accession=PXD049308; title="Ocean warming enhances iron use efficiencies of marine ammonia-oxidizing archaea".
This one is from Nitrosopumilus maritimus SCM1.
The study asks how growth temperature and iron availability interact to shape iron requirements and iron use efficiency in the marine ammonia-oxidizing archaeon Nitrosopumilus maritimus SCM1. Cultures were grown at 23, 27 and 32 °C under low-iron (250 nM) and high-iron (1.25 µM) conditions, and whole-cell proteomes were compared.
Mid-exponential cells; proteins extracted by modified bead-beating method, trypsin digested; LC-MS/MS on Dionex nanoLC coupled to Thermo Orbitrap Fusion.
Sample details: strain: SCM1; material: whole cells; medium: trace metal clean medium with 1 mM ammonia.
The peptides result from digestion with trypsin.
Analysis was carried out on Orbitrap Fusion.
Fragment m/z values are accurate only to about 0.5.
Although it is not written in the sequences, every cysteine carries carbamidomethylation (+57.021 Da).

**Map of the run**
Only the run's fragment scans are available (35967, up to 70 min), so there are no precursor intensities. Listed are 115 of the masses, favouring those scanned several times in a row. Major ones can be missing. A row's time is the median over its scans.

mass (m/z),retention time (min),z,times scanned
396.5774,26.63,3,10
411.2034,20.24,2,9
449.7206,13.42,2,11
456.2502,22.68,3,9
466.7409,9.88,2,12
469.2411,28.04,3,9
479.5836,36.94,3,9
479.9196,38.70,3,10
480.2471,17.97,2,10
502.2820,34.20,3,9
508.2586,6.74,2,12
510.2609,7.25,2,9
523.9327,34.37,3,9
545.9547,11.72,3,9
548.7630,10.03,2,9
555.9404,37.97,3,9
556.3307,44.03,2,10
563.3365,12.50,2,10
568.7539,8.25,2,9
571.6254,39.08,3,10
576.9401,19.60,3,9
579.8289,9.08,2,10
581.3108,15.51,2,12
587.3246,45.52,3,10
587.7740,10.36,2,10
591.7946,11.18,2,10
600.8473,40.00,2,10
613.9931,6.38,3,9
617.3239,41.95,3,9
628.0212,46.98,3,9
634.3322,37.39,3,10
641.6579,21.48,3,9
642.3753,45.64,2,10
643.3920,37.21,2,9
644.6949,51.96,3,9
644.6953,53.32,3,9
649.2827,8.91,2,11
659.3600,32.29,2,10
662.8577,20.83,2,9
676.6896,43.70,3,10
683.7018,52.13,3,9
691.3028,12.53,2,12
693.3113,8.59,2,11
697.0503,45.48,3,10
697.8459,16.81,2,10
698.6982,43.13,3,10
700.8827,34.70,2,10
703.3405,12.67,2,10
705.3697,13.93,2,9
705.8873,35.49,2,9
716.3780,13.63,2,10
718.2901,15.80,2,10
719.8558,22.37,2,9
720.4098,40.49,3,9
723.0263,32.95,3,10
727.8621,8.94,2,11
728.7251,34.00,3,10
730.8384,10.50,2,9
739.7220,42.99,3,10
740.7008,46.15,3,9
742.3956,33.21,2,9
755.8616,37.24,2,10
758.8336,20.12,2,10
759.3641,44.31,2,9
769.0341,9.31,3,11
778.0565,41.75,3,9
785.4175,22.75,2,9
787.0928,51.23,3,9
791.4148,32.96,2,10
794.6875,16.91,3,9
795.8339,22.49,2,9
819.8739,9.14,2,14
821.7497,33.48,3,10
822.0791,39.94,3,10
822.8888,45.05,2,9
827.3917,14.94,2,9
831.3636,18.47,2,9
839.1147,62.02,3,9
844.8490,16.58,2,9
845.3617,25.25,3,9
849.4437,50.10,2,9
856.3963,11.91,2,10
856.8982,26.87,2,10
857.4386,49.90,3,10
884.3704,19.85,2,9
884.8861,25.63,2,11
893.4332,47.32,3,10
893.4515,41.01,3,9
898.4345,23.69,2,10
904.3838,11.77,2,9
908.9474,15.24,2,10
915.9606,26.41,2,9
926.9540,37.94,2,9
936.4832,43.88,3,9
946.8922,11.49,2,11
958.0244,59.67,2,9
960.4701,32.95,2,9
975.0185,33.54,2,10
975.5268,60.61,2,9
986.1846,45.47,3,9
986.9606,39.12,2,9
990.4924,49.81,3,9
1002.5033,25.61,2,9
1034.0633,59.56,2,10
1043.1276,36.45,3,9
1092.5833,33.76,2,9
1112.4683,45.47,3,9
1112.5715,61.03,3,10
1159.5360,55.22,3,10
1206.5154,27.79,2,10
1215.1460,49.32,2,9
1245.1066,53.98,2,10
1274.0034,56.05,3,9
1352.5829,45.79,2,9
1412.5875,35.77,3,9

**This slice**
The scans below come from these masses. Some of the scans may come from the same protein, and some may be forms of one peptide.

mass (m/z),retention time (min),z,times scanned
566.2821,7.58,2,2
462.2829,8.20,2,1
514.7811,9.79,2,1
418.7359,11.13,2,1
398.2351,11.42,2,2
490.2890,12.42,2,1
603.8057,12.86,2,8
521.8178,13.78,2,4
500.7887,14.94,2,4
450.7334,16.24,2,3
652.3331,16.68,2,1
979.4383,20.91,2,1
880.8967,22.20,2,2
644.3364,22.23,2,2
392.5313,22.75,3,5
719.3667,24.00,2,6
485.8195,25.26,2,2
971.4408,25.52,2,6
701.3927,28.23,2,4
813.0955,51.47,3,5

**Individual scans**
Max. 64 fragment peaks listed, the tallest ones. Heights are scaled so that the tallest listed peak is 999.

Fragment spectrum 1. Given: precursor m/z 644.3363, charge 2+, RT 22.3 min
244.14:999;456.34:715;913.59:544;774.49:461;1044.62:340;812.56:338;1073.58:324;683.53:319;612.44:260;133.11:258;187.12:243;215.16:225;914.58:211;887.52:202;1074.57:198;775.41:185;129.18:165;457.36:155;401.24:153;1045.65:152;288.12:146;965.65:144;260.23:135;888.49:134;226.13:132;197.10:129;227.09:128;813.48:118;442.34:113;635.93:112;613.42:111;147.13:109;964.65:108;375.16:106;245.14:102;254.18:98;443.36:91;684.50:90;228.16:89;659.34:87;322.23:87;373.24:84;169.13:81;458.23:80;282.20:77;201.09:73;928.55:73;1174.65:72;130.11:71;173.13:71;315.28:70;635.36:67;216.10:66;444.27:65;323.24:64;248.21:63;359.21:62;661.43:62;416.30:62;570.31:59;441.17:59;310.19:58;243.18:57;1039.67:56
First choice: DQMTEAGVPVLK (firm, 99%)
From: Carbamoyl phosphate synthase arginine-specific large chain (Nmar_1085, A9A4K3)
Annotated peaks:
ion	m/z
b2	244.14
y4	456.34
y9	913.59
y10	1044.62
y8	812.56
y7	683.53
y6	612.44
y9 M+1	914.58
y1-18	129.18
y10 M+1	1045.65
y2	260.23
b2-18	226.13
y8 M+1	813.48
y6 M+1	613.42
y1	147.13
b3	375.16
y7 M+1	684.50
b6-17	659.34
precursor-18^2+	635.36
y3	359.21
y2-17	243.18

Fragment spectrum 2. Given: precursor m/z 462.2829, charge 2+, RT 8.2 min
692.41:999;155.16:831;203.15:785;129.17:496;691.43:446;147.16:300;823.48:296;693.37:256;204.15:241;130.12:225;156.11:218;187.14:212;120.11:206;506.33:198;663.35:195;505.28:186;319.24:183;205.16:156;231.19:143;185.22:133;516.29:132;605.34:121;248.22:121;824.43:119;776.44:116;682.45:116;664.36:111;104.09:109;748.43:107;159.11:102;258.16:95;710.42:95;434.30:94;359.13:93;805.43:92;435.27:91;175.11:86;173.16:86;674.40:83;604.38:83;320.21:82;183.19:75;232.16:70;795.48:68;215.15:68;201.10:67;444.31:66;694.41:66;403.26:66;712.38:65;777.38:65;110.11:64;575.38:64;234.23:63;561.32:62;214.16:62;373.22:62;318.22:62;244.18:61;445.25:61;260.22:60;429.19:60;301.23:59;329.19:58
First choice: KITYALSK (good, 90%)
From: GDP-mannose 4,6-dehydratase (gmd, A9A1S9)
Annotated peaks:
ion	m/z
y1-18	129.17
y1	147.16
b4	506.33
y6	682.45
y7	795.48
y2	234.23
a2	214.16
y3-18	329.19

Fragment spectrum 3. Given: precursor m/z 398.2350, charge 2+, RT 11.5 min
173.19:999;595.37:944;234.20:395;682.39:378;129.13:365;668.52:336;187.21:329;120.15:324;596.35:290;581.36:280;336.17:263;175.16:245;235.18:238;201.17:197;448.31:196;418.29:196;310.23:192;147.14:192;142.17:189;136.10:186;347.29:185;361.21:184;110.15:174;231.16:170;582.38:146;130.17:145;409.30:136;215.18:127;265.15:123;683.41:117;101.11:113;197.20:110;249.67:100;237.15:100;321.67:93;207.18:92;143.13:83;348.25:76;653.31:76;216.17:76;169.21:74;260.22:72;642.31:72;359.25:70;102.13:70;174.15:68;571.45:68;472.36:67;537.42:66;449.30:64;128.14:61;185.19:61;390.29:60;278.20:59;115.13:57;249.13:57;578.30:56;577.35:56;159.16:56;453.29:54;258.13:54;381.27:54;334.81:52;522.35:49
Against scan 2, this peptide measures about 128.10 Da lighter. The peaks in common include scan 2's y1, y2 and y6.
First choice: ITYALSK (firm, 99%)
From: GDP-mannose 4,6-dehydratase (gmd, A9A1S9)
Annotated peaks:
ion	m/z
y2	234.20
y6	682.39
y1-18	129.13
a2	187.21
y5	581.36
y4	418.29
y1	147.14
imm Y	136.10
y3	347.29
b2	215.18
y6 M+1	683.41
b2-18	197.20
b4	449.30

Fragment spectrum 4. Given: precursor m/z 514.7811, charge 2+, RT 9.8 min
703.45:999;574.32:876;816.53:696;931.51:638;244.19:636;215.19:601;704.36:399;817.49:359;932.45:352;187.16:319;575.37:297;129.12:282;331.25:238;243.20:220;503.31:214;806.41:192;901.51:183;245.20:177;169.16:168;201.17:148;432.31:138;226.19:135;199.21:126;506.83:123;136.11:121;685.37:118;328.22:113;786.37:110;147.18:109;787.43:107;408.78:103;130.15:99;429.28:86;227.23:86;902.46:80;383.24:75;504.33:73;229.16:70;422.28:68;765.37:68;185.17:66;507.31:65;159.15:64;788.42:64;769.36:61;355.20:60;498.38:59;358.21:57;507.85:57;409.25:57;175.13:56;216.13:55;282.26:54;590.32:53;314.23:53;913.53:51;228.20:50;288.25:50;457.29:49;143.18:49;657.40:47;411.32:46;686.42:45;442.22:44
First choice: KNLNWEPK (firm, 98%)
From: GDP-mannose 4,6-dehydratase (gmd, A9A1S9)
Annotated peaks:
ion	m/z
y2	244.19
a2	215.19
y1-18	129.12
b2	243.20
b2-17 or y2-18	226.19
a3	328.22
y6	786.37
y1	147.18
imm W	159.15
y6-17	769.36
y3-18	355.20

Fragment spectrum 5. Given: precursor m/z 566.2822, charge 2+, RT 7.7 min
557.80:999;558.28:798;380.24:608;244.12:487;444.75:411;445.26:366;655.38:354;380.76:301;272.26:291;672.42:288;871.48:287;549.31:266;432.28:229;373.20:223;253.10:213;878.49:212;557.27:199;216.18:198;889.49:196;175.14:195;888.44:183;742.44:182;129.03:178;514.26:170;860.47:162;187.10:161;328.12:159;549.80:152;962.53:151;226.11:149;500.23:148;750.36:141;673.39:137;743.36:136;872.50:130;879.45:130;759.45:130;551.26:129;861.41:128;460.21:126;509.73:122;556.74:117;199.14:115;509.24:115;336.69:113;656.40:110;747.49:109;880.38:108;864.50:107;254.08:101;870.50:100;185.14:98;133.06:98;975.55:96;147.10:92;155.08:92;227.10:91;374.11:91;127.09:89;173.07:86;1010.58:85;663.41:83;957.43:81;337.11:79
First choice: NEESPFRPR (firm, 99%)
From: GDP-mannose 4,6-dehydratase (gmd, A9A1S9)
Annotated peaks:
ion	m/z
y6^2+	380.24
b2	244.12
y7^2+	444.75
y5-17	655.38
y2	272.26
y5	672.42
y7-17	871.48
b3	373.20
a2	216.18
y1	175.14
y7	888.44
y6-17	742.44
b7	860.47
b2-18	226.11
y5 M+1	673.39
y7-17 M+1	872.50
y6	759.45
b4	460.21
y5^2+	336.69
y5-17 M+1	656.40
y7-18	870.50
b8	957.43

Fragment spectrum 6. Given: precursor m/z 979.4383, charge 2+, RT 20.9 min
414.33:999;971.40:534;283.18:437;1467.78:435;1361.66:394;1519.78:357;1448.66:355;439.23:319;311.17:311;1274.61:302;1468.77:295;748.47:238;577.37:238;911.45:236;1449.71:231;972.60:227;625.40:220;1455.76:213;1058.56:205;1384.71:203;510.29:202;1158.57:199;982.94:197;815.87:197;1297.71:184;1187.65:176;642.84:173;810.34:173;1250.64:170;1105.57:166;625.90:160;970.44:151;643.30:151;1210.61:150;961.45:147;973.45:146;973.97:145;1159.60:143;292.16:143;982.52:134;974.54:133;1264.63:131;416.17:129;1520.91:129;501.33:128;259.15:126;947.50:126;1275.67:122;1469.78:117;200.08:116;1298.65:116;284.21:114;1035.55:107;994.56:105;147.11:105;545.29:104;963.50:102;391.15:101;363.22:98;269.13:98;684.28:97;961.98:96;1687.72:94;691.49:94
First choice: FYQASSSEM(ox)YGNYPGIK (firm, 99%)
From: GDP-mannose 4,6-dehydratase (gmd, A9A1S9)
Annotated peaks:
ion	m/z
y4	414.33
precursor-17^2+	971.40
a2	283.18
y12	1361.66
y14	1519.78
y13	1448.66
b3	439.23
b2	311.17
y11	1274.61
y7	748.47
y5	577.37
y8	911.45
y13 M+1	1449.71
y9	1058.56
b4	510.29
y10	1187.65
precursor-18^2+	970.44
b10	1210.61
y14 M+1	1520.91
y11 M+1	1275.67
y1	147.11
b6	684.28
y6	691.49

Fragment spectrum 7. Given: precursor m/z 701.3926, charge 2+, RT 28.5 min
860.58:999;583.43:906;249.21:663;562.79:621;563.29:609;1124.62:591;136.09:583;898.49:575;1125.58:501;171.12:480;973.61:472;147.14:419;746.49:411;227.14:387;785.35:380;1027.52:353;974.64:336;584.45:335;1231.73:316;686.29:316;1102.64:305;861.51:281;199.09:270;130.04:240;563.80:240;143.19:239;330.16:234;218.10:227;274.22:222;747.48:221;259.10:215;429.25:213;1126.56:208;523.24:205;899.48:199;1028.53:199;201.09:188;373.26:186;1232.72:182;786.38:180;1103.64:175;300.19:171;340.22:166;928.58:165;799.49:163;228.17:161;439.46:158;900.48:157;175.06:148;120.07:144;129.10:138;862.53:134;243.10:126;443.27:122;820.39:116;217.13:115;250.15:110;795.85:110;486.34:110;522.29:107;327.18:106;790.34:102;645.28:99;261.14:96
First choice: VAEELNYPVIVR (firm, 99%)
From: Carbamoyl phosphate synthase arginine-specific large chain (Nmar_1085, A9A4K3)
Annotated peaks:
ion	m/z
y7	860.58
y5	583.43
imm Y	136.09
b8-18	898.49
b2	171.12
y8	973.61
y6	746.49
y8 M+1	974.64
y5 M+1	584.45
y10	1231.73
y9	1102.64
y7 M+1	861.51
a2	143.19
y2	274.22
y6 M+1	747.48
b4	429.25
y10 M+1	1232.72
y9 M+1	1103.64
b3	300.19
y1	175.06
y4	486.34

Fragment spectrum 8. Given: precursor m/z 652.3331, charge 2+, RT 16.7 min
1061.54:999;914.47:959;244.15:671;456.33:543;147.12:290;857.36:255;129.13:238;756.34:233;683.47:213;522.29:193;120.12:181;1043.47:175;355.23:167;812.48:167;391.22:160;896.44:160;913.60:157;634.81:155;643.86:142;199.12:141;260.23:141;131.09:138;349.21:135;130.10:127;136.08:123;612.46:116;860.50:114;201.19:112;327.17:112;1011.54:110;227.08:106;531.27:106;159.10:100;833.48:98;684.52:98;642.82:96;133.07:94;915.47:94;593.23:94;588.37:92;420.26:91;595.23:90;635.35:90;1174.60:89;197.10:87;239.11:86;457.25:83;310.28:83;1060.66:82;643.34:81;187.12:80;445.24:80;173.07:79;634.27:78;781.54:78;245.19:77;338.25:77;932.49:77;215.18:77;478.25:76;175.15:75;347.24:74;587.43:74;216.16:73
Against scan 1, the neutral mass is about 15.99 Da heavier. Recurring here: that scan's b2, y1, y2, y4, y6, y7, y8 and y9. Shifted by that mass: that scan's b3 to 391.22, y10 to 1060.66.
First choice: DQM(ox)TEAGVPVLK (firm, 99%)
From: Carbamoyl phosphate synthase arginine-specific large chain (Nmar_1085, A9A4K3)
Annotated peaks:
ion	m/z
b2	244.15
y4	456.33
y1	147.12
y1-18	129.13
y7	683.47
y8	812.48
b3	391.22
y9	913.60
y2	260.23
y6	612.46
b2-17	227.08
y7 M+1	684.52
a5	593.23
y4 M+1	457.25
y10	1060.66
precursor-18^2+	643.34

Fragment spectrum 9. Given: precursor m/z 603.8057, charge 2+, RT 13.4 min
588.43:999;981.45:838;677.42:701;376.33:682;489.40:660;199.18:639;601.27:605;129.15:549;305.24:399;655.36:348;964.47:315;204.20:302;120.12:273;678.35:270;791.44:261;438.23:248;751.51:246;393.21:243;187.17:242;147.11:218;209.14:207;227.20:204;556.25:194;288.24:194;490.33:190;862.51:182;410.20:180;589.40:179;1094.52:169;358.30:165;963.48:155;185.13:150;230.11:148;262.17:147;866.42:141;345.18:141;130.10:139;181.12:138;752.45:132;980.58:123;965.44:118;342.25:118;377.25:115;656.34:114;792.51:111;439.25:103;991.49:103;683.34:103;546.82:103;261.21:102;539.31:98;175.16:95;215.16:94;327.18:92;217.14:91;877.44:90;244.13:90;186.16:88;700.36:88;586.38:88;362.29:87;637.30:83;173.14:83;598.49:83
First choice: EPDNYVIATGK (firm, 99%)
From: GDP-mannose 4,6-dehydratase (gmd, A9A1S9)
Annotated peaks:
ion	m/z
y6	588.43
y4	376.33
y5	489.40
a2	199.18
b5-18	601.27
y1-18	129.15
y3	305.24
y2	204.20
b4-18	438.23
y7	751.51
y2-17	187.17
y1	147.11
b2-18	209.14
b2	227.20
y3-17	288.24
y5 M+1	490.33
y6 M+1	589.40
y4-18	358.30
y7 M+1	752.45
y9	980.58
b3	342.25
y4 M+1	377.25
y10^2+	539.31
b6-18	700.36

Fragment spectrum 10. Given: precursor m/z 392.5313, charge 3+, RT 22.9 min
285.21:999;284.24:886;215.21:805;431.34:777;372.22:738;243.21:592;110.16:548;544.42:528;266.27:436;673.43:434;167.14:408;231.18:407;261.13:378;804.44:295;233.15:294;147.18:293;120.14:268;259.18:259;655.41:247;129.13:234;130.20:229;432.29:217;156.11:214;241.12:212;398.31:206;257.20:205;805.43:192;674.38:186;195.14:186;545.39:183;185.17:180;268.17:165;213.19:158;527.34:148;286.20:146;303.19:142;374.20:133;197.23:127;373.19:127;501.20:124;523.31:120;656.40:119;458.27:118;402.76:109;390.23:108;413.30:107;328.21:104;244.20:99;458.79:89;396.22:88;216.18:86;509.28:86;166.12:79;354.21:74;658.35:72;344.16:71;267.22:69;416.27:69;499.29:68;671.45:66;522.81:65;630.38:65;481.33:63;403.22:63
First choice: LEEMEIFHK (firm, 99%)
From: GDP-mannose 4,6-dehydratase (gmd, A9A1S9)
Annotated peaks:
ion	m/z
y2	284.24
a2	215.21
y3	431.34
b3	372.22
b2	243.21
imm H	110.16
y4	544.42
y2-18	266.27
y5	673.43
y6	804.44
y1	147.18
imm F	120.14
y1-18	129.13
y3 M+1	432.29
y6 M+1	805.43
y5 M+1	674.38
y4 M+1	545.39
y4-17	527.34
y6^2+	402.76
y3-18	413.30
b3-18	354.21
a3	344.16
y8-18^2+	522.81

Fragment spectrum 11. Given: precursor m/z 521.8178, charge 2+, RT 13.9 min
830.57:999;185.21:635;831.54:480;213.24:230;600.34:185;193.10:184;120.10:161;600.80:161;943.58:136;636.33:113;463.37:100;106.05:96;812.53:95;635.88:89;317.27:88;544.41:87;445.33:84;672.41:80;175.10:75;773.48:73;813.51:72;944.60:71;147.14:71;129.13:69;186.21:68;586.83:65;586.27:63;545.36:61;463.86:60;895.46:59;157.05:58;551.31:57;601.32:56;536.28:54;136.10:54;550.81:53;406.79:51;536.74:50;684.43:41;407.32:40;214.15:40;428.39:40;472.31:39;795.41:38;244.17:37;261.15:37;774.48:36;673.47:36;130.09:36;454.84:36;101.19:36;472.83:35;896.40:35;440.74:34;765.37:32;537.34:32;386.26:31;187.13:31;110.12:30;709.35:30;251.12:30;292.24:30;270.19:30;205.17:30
First choice: VLGTQVQGIK (firm, 99%)
From: Carbamoyl phosphate synthase arginine-specific large chain (Nmar_1085, A9A4K3)
Annotated peaks:
ion	m/z
y8	830.57
a2	185.21
y8 M+1	831.54
b2	213.24
y9	943.58
y9-18^2+	463.37
y8-18	812.53
y3	317.27
y5	544.41
y4	445.33
y6	672.41
y7	773.48
y9 M+1	944.60
y1	147.14
y1-18	129.13
y4-17	428.39
y9^2+	472.31
y7 M+1	774.48
y6 M+1	673.47
b7-17	709.35
b3	270.19

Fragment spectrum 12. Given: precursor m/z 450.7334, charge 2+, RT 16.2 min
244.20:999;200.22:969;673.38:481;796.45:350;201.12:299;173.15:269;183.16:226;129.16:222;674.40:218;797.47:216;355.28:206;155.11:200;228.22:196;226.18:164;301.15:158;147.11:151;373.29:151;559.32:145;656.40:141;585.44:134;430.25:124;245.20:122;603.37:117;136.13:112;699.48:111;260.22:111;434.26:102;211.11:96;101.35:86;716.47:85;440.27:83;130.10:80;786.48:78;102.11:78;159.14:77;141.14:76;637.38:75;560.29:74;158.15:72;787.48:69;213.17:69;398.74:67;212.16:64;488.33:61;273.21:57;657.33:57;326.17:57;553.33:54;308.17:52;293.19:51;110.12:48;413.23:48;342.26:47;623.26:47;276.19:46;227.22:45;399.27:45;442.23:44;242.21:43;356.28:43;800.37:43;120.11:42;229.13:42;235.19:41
Compared with scan 4, the neutral mass is about 128.10 Da lighter. Recurring here: scan 4's y1, y2 and y6.
First choice: NLNWEPK (firm, 99%)
From: GDP-mannose 4,6-dehydratase (gmd, A9A1S9)
Annotated peaks:
ion	m/z
y2	244.20
a2	200.22
y5	673.38
y1-18	129.16
y5 M+1	674.40
y3-18	355.28
b2	228.22
y2-18	226.18
y1	147.11
y3	373.29
y4	559.32
b2-17	211.11
y6	786.48
imm W	159.14
b5	657.33
b3	342.26

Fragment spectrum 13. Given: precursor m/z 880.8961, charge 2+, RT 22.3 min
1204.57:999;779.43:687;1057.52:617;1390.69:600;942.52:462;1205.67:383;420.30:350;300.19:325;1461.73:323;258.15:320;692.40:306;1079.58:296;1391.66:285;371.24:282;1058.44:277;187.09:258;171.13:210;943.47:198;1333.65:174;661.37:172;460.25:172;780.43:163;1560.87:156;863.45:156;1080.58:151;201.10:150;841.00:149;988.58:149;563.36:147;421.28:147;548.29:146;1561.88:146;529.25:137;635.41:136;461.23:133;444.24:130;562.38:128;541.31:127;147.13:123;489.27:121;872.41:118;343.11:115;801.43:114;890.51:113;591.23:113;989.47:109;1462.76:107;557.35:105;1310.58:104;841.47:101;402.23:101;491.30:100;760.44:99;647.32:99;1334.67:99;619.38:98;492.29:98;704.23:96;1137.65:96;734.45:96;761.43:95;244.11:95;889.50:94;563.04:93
First choice: IGEAGEFDYSGSQCLK (firm, 99%)
From: Carbamoyl phosphate synthase arginine-specific large chain (Nmar_1085, A9A4K3)
Annotated peaks:
ion	m/z
y10	1204.57
y7	779.43
y9	1057.52
y12	1390.69
y8	942.52
y10 M+1	1205.67
y3	420.30
b3	300.19
y13	1461.73
y6	692.40
y12 M+1	1391.66
b4	371.24
y9 M+1	1058.44
b2	171.13
y8 M+1	943.47
y11	1333.65
y7 M+1	780.43
y4	548.29
y9^2+ or a6	529.25
y5	635.41
y1	147.13
b8-18	801.43
y13 M+1	1462.76
b6	557.35
y3-18	402.23
y11 M+1	1334.67

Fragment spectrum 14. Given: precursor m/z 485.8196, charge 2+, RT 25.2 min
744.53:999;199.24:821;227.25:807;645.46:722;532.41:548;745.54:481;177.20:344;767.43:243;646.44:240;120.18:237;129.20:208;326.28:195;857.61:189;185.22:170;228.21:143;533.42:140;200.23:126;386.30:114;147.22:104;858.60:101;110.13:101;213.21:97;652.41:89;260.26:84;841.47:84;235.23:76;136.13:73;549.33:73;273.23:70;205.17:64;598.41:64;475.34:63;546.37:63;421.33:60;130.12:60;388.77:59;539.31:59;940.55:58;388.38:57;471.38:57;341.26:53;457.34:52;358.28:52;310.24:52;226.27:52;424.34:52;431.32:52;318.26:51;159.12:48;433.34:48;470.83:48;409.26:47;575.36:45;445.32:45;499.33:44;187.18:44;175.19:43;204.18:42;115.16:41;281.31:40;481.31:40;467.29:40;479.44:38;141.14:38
First choice: ILVLGSGAIK (firm, 99%)
From: Carbamoyl phosphate synthase arginine-specific large chain (Nmar_1085, A9A4K3)
Annotated peaks:
ion	m/z
y8	744.53
a2	199.24
b2	227.25
y7	645.46
y6	532.41
y8 M+1	745.54
y7 M+1	646.44
y1-18	129.20
b3	326.28
y9	857.61
y6 M+1	533.42
y1	147.22
y9 M+1	858.60
y2	260.26
y5	475.34
b4-18	421.33
y4	388.38
y5-18	457.34

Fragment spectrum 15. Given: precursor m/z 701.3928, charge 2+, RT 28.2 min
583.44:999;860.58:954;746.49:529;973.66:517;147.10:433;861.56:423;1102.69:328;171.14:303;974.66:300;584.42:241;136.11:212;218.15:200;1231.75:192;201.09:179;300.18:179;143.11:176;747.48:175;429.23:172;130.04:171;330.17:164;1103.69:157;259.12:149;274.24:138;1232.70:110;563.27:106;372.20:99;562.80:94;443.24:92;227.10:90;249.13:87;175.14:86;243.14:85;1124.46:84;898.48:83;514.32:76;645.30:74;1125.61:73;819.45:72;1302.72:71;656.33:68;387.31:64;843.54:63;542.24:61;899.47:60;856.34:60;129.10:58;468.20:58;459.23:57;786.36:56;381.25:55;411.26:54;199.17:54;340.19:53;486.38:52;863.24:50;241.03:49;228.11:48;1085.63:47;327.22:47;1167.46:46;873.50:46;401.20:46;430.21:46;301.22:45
Same precursor as scan 7 and at about the same time. The peaks in common include that scan's y2, y4, y5, y6, y7, y8, y9 and y10.
First choice: VAEELNYPVIVR (firm, 99%)
From: Carbamoyl phosphate synthase arginine-specific large chain (Nmar_1085, A9A4K3)
Annotated peaks:
ion	m/z
y5	583.44
y7	860.58
y6	746.49
y8	973.66
y7 M+1	861.56
y9	1102.69
b2	171.14
y8 M+1	974.66
y5 M+1	584.42
imm Y	136.11
y10	1231.75
b3	300.18
a2	143.11
y6 M+1	747.48
b4	429.23
y9 M+1	1103.69
y2	274.24
y10 M+1	1232.70
y1	175.14
b8-18	898.48
a5	514.32
b7	819.45
y11	1302.72
b6	656.33
y3	387.31
y7-17	843.54
b5	542.24
b4-18	411.26
y4	486.38
y9-17	1085.63
a4	401.20
b4 M+1	430.21

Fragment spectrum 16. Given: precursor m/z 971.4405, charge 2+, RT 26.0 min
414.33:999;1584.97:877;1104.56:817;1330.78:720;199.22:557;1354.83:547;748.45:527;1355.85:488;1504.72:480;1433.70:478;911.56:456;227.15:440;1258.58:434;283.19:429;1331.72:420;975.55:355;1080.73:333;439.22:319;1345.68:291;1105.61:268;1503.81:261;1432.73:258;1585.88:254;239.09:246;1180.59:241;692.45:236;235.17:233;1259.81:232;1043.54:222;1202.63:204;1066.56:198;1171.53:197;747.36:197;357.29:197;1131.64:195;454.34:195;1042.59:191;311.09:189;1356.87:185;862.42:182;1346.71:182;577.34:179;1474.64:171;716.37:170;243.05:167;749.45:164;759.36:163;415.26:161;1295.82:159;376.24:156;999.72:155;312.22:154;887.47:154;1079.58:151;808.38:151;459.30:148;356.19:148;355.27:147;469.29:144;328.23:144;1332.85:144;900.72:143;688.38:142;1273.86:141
Compared with scan 6, this peptide measures about 16.00 Da lighter. Recurring here: scan 6's b2, b3, y4, y5, y7 and y8. Shifted by that mass: that scan's y9 to 1042.59, y10 to 1171.53, y11 to 1258.58, y12 to 1345.68, y13 to 1432.73.
First choice: FYQASSSEMYGNYPGIK (firm, 99%)
From: GDP-mannose 4,6-dehydratase (gmd, A9A1S9)
Annotated peaks:
ion	m/z
y4	414.33
y7	748.45
y8	911.56
y11	1258.58
a2	283.19
b3	439.22
y12	1345.68
y14	1503.81
y13	1432.73
y10	1171.53
y9	1042.59
b2	311.09
y12 M+1	1346.71
y5	577.34
y7 M+1	749.45
y4 M+1	415.26

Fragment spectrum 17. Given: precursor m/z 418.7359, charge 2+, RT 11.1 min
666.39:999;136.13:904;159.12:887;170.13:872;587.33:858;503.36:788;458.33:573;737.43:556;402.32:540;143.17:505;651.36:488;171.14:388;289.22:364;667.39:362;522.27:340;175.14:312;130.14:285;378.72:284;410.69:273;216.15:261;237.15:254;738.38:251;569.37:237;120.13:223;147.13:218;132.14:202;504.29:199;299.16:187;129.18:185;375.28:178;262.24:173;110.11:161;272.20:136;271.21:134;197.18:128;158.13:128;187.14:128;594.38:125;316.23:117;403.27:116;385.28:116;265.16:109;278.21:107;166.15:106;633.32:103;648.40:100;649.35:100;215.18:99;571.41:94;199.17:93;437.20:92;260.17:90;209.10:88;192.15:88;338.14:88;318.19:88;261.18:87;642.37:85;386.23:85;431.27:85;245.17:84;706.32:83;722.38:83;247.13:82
First choice: VAYTLGGR (firm, 99%)
From: Carbamoyl phosphate synthase arginine-specific large chain (Nmar_1085, A9A4K3)
Annotated peaks:
ion	m/z
y6	666.39
imm Y	136.13
b6-18	587.33
y5	503.36
y7	737.43
y4	402.32
a2	143.17
y3	289.22
y6 M+1	667.39
y1	175.14
y7 M+1	738.38
y5 M+1	504.29
y3-17	272.20
y3-18	271.21
y1-17	158.13
b3-18	316.23
y4 M+1	403.27
y4-17	385.28
y6-18	648.40
y2-17	215.18

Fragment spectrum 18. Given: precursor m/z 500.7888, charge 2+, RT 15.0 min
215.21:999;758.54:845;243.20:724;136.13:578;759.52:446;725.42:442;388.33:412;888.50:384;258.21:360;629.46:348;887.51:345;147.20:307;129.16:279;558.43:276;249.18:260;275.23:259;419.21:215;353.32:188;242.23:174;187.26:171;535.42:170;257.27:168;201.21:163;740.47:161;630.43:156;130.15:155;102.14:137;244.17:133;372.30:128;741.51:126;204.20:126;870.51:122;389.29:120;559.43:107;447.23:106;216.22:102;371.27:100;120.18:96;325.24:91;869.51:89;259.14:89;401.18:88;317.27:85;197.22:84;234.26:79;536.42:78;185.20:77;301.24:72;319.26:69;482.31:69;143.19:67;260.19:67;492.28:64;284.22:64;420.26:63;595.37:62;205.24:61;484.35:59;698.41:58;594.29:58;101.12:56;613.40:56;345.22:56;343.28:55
First choice: LEEAGILQK (firm, 99%)
From: Carbamoyl phosphate synthase arginine-specific large chain (Nmar_1085, A9A4K3)
Annotated peaks:
ion	m/z
a2	215.21
y7	758.54
b2	243.20
y7 M+1	759.52
y3	388.33
y2-17	258.21
y6	629.46
y8	887.51
y1	147.20
y1-18	129.16
y5	558.43
y2	275.23
y2-18	257.27
y7-18	740.47
y6 M+1	630.43
b3	372.30
y8-17	870.51
y3 M+1	389.29
y5 M+1	559.43
y3-17	371.27
y8-18	869.51
b5-18	482.31
b6-18	595.37
y4-17	484.35
a7	698.41
b6	613.40

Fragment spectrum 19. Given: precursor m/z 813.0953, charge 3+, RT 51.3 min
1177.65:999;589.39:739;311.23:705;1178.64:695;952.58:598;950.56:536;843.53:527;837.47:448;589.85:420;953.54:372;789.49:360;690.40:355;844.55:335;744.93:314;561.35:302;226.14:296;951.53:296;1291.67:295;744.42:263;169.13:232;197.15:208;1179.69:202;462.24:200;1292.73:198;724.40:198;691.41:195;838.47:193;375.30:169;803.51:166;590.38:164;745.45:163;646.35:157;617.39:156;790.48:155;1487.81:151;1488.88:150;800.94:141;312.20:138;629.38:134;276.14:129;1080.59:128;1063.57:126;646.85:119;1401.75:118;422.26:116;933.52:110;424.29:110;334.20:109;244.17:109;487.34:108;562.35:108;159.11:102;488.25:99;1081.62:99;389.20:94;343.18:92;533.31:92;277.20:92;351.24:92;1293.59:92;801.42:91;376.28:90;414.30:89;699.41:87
First choice: FADQVYLLPVNPQYVESVVEK (firm, 99%)
From: Carbamoyl phosphate synthase arginine-specific large chain (Nmar_1085, A9A4K3)
Annotated peaks:
ion	m/z
y10	1177.65
y10^2+	589.39
y10 M+1	1178.64
y8	952.58
b8	950.56
b7	837.47
y8 M+1	953.54
y7	789.49
y6	690.40
y5 or b5	561.35
b8 M+1	951.53
y11	1291.67
y13^2+	744.42
b4	462.24
y11 M+1	1292.73
b6	724.40
y6 M+1	691.41
b7 M+1	838.47
y3	375.30
y11^2+	646.35
y7 M+1	790.48
y13	1487.81
y13 M+1	1488.88
y14^2+	800.94
y2	276.14
y9	1080.59
y9-17	1063.57
b8-17	933.52
b3	334.20
a5	533.31

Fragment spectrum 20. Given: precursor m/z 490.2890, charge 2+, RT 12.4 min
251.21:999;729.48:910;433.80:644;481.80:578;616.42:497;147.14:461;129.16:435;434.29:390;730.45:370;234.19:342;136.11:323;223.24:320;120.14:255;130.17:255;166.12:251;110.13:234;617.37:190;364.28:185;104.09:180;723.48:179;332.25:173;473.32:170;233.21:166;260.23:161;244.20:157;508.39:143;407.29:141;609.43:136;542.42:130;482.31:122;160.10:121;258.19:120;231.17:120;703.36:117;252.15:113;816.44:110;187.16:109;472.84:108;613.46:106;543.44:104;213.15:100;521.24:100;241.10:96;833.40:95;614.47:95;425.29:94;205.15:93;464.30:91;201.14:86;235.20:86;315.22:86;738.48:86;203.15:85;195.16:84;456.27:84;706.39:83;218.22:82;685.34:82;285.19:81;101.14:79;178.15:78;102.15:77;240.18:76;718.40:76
First choice: LHLGNINAK (firm, 99%)
From: GDP-mannose 4,6-dehydratase (gmd, A9A1S9)
Annotated peaks:
ion	m/z
b2	251.21
y7	729.48
y8^2+	433.80
y6	616.42
y1	147.14
y1-18	129.16
y7 M+1	730.45
a2	223.24
imm H	110.13
y6 M+1	617.37
b3	364.28
y3	332.25
b2-18	233.21
b8-17	816.44
y2-17	201.14
y3-17	315.22
y2	218.22

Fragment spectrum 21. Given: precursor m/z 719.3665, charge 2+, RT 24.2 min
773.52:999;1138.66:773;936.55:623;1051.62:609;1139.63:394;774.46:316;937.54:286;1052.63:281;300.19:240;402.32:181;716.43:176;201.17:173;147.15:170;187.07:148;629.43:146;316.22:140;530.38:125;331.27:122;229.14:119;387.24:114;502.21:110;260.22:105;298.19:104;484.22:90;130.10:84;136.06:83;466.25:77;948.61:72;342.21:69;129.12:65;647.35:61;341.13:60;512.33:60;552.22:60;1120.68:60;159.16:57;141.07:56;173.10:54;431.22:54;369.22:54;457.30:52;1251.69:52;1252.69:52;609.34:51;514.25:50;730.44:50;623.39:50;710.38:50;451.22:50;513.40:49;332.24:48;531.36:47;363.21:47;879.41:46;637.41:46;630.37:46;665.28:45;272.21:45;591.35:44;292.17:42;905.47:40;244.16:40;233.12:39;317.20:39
First choice: ADLSDYGSVQAAIK (firm, 99%)
From: GDP-mannose 4,6-dehydratase (gmd, A9A1S9)
Annotated peaks:
ion	m/z
y8	773.52
y11	1138.66
y9	936.55
y10	1051.62
y11 M+1	1139.63
y8 M+1	774.46
y9 M+1	937.54
y10 M+1	1052.63
b3	300.19
y4	402.32
y7	716.43
y1	147.15
b2	187.07
y6	629.43
y5	530.38
y3	331.27
b4	387.24
b5	502.21
y2	260.22
b5-18	484.22
y1-17	130.10
imm Y	136.06
y1-18	129.12
b6-18	647.35
y5-18	512.33
y11-18	1120.68
a2	159.16
b4-18	369.22
y12	1251.69
precursor-18^2+	710.38
y5 M+1	531.36
a6	637.41
y6 M+1	630.37
b6	665.28
a3	272.21

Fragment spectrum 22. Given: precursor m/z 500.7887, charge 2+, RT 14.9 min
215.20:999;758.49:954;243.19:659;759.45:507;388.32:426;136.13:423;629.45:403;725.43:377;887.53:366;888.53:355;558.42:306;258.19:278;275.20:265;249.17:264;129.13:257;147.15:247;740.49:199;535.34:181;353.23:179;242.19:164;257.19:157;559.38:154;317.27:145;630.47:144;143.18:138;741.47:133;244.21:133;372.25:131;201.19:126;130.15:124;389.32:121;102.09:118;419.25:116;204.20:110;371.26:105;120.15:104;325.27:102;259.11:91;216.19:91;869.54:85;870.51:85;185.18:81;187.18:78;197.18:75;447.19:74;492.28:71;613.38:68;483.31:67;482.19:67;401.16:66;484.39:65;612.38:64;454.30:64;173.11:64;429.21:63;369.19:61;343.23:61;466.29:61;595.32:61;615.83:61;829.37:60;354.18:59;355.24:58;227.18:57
Same precursor as scan 18 and at about the same time. The peaks in common include scan 18's b6, y1, y2, y3, y5, y6, y7 and y8.
First choice: LEEAGILQK (firm, 99%)
From: Carbamoyl phosphate synthase arginine-specific large chain (Nmar_1085, A9A4K3)
Annotated peaks:
ion	m/z
a2	215.20
y7	758.49
b2	243.19
y7 M+1	759.45
y3	388.32
y6	629.45
y8	887.53
y5	558.42
y2-17	258.19
y2	275.20
y1-18	129.13
y1	147.15
y7-18	740.49
y2-18	257.19
y6 M+1	630.47
b3	372.25
y3 M+1	389.32
y3-17	371.26
y8-18	869.54
b6	613.38
b5-18	482.19
y6-17	612.38
b6-18	595.32

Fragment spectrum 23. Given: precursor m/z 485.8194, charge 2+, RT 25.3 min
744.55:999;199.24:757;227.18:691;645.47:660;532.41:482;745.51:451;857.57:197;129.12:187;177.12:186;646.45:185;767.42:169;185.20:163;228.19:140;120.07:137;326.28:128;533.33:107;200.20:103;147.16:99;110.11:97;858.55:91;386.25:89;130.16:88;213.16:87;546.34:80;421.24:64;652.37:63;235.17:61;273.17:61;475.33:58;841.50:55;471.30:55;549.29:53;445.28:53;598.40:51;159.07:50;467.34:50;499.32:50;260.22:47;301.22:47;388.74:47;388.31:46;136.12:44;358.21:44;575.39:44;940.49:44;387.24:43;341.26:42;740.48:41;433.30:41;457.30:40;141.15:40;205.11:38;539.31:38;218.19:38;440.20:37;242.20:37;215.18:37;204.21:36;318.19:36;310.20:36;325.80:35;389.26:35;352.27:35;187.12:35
The same precursor as scan 14 and at about the same time. Shared peaks include that scan's y1, y2, y4, y5, y6, y7, y8 and y9.
First choice: ILVLGSGAIK (firm, 99%)
From: Carbamoyl phosphate synthase arginine-specific large chain (Nmar_1085, A9A4K3)
Annotated peaks:
ion	m/z
y8	744.55
a2	199.24
b2	227.18
y7	645.47
y6	532.41
y8 M+1	745.51
y9	857.57
y1-18	129.12
y7 M+1	646.45
b3	326.28
y6 M+1	533.33
y1	147.16
y9 M+1	858.55
y5	475.33
y2	260.22
y4	388.31
y5-18	457.30
y2-18	242.20

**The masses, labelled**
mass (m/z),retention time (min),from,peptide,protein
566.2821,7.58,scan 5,NEESPFRPR,gmd
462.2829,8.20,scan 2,KITYALSK,gmd
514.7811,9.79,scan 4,KNLNWEPK,gmd
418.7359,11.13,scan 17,VAYTLGGR,Carbamoyl phosphate synthase arginine-specific large chain (A9A4K3)
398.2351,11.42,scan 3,ITYALSK,gmd
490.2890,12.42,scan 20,LHLGNINAK,gmd
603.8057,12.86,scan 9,EPDNYVIATGK,gmd
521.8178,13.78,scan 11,VLGTQVQGIK,Carbamoyl phosphate synthase arginine-specific large chain (A9A4K3)
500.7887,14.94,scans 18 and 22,LEEAGILQK,Carbamoyl phosphate synthase arginine-specific large chain (A9A4K3)
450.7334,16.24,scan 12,NLNWEPK,gmd
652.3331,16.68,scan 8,DQM(ox)TEAGVPVLK,Carbamoyl phosphate synthase arginine-specific large chain (A9A4K3)
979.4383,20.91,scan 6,FYQASSSEM(ox)YGNYPGIK,gmd
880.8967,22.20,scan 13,IGEAGEFDYSGSQCLK,Carbamoyl phosphate synthase arginine-specific large chain (A9A4K3)
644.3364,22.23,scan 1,DQMTEAGVPVLK,Carbamoyl phosphate synthase arginine-specific large chain (A9A4K3)
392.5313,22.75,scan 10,LEEMEIFHK,gmd
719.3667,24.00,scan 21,ADLSDYGSVQAAIK,gmd
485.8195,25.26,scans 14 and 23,ILVLGSGAIK,Carbamoyl phosphate synthase arginine-specific large chain (A9A4K3)
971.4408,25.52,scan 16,FYQASSSEMYGNYPGIK,gmd
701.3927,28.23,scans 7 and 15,VAEELNYPVIVR,Carbamoyl phosphate synthase arginine-specific large chain (A9A4K3)
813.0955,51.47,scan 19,FADQVYLLPVNPQYVESVVEK,Carbamoyl phosphate synthase arginine-specific large chain (A9A4K3)

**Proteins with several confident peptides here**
- Scans 1, 7, 8, 11, 13, 14, 15, 17, 18, 19, 22 and 23: 8 peptides of Carbamoyl phosphate synthase arginine-specific large chain (Nmar_1085, A9A4K3). These scans cover residues 10-35, 60-80, 102-110, 115-124, 134-145 and 158-177 of its 1080 residues.
- Scans 2, 3, 4, 5, 6, 9, 10, 12, 16, 20 and 21: 10 peptides of GDP-mannose 4,6-dehydratase (gmd, A9A1S9). These scans cover residues 43-51, 57-70, 120-145, 191-198, 207-215, 236-246 and 294-301 of its 327 residues.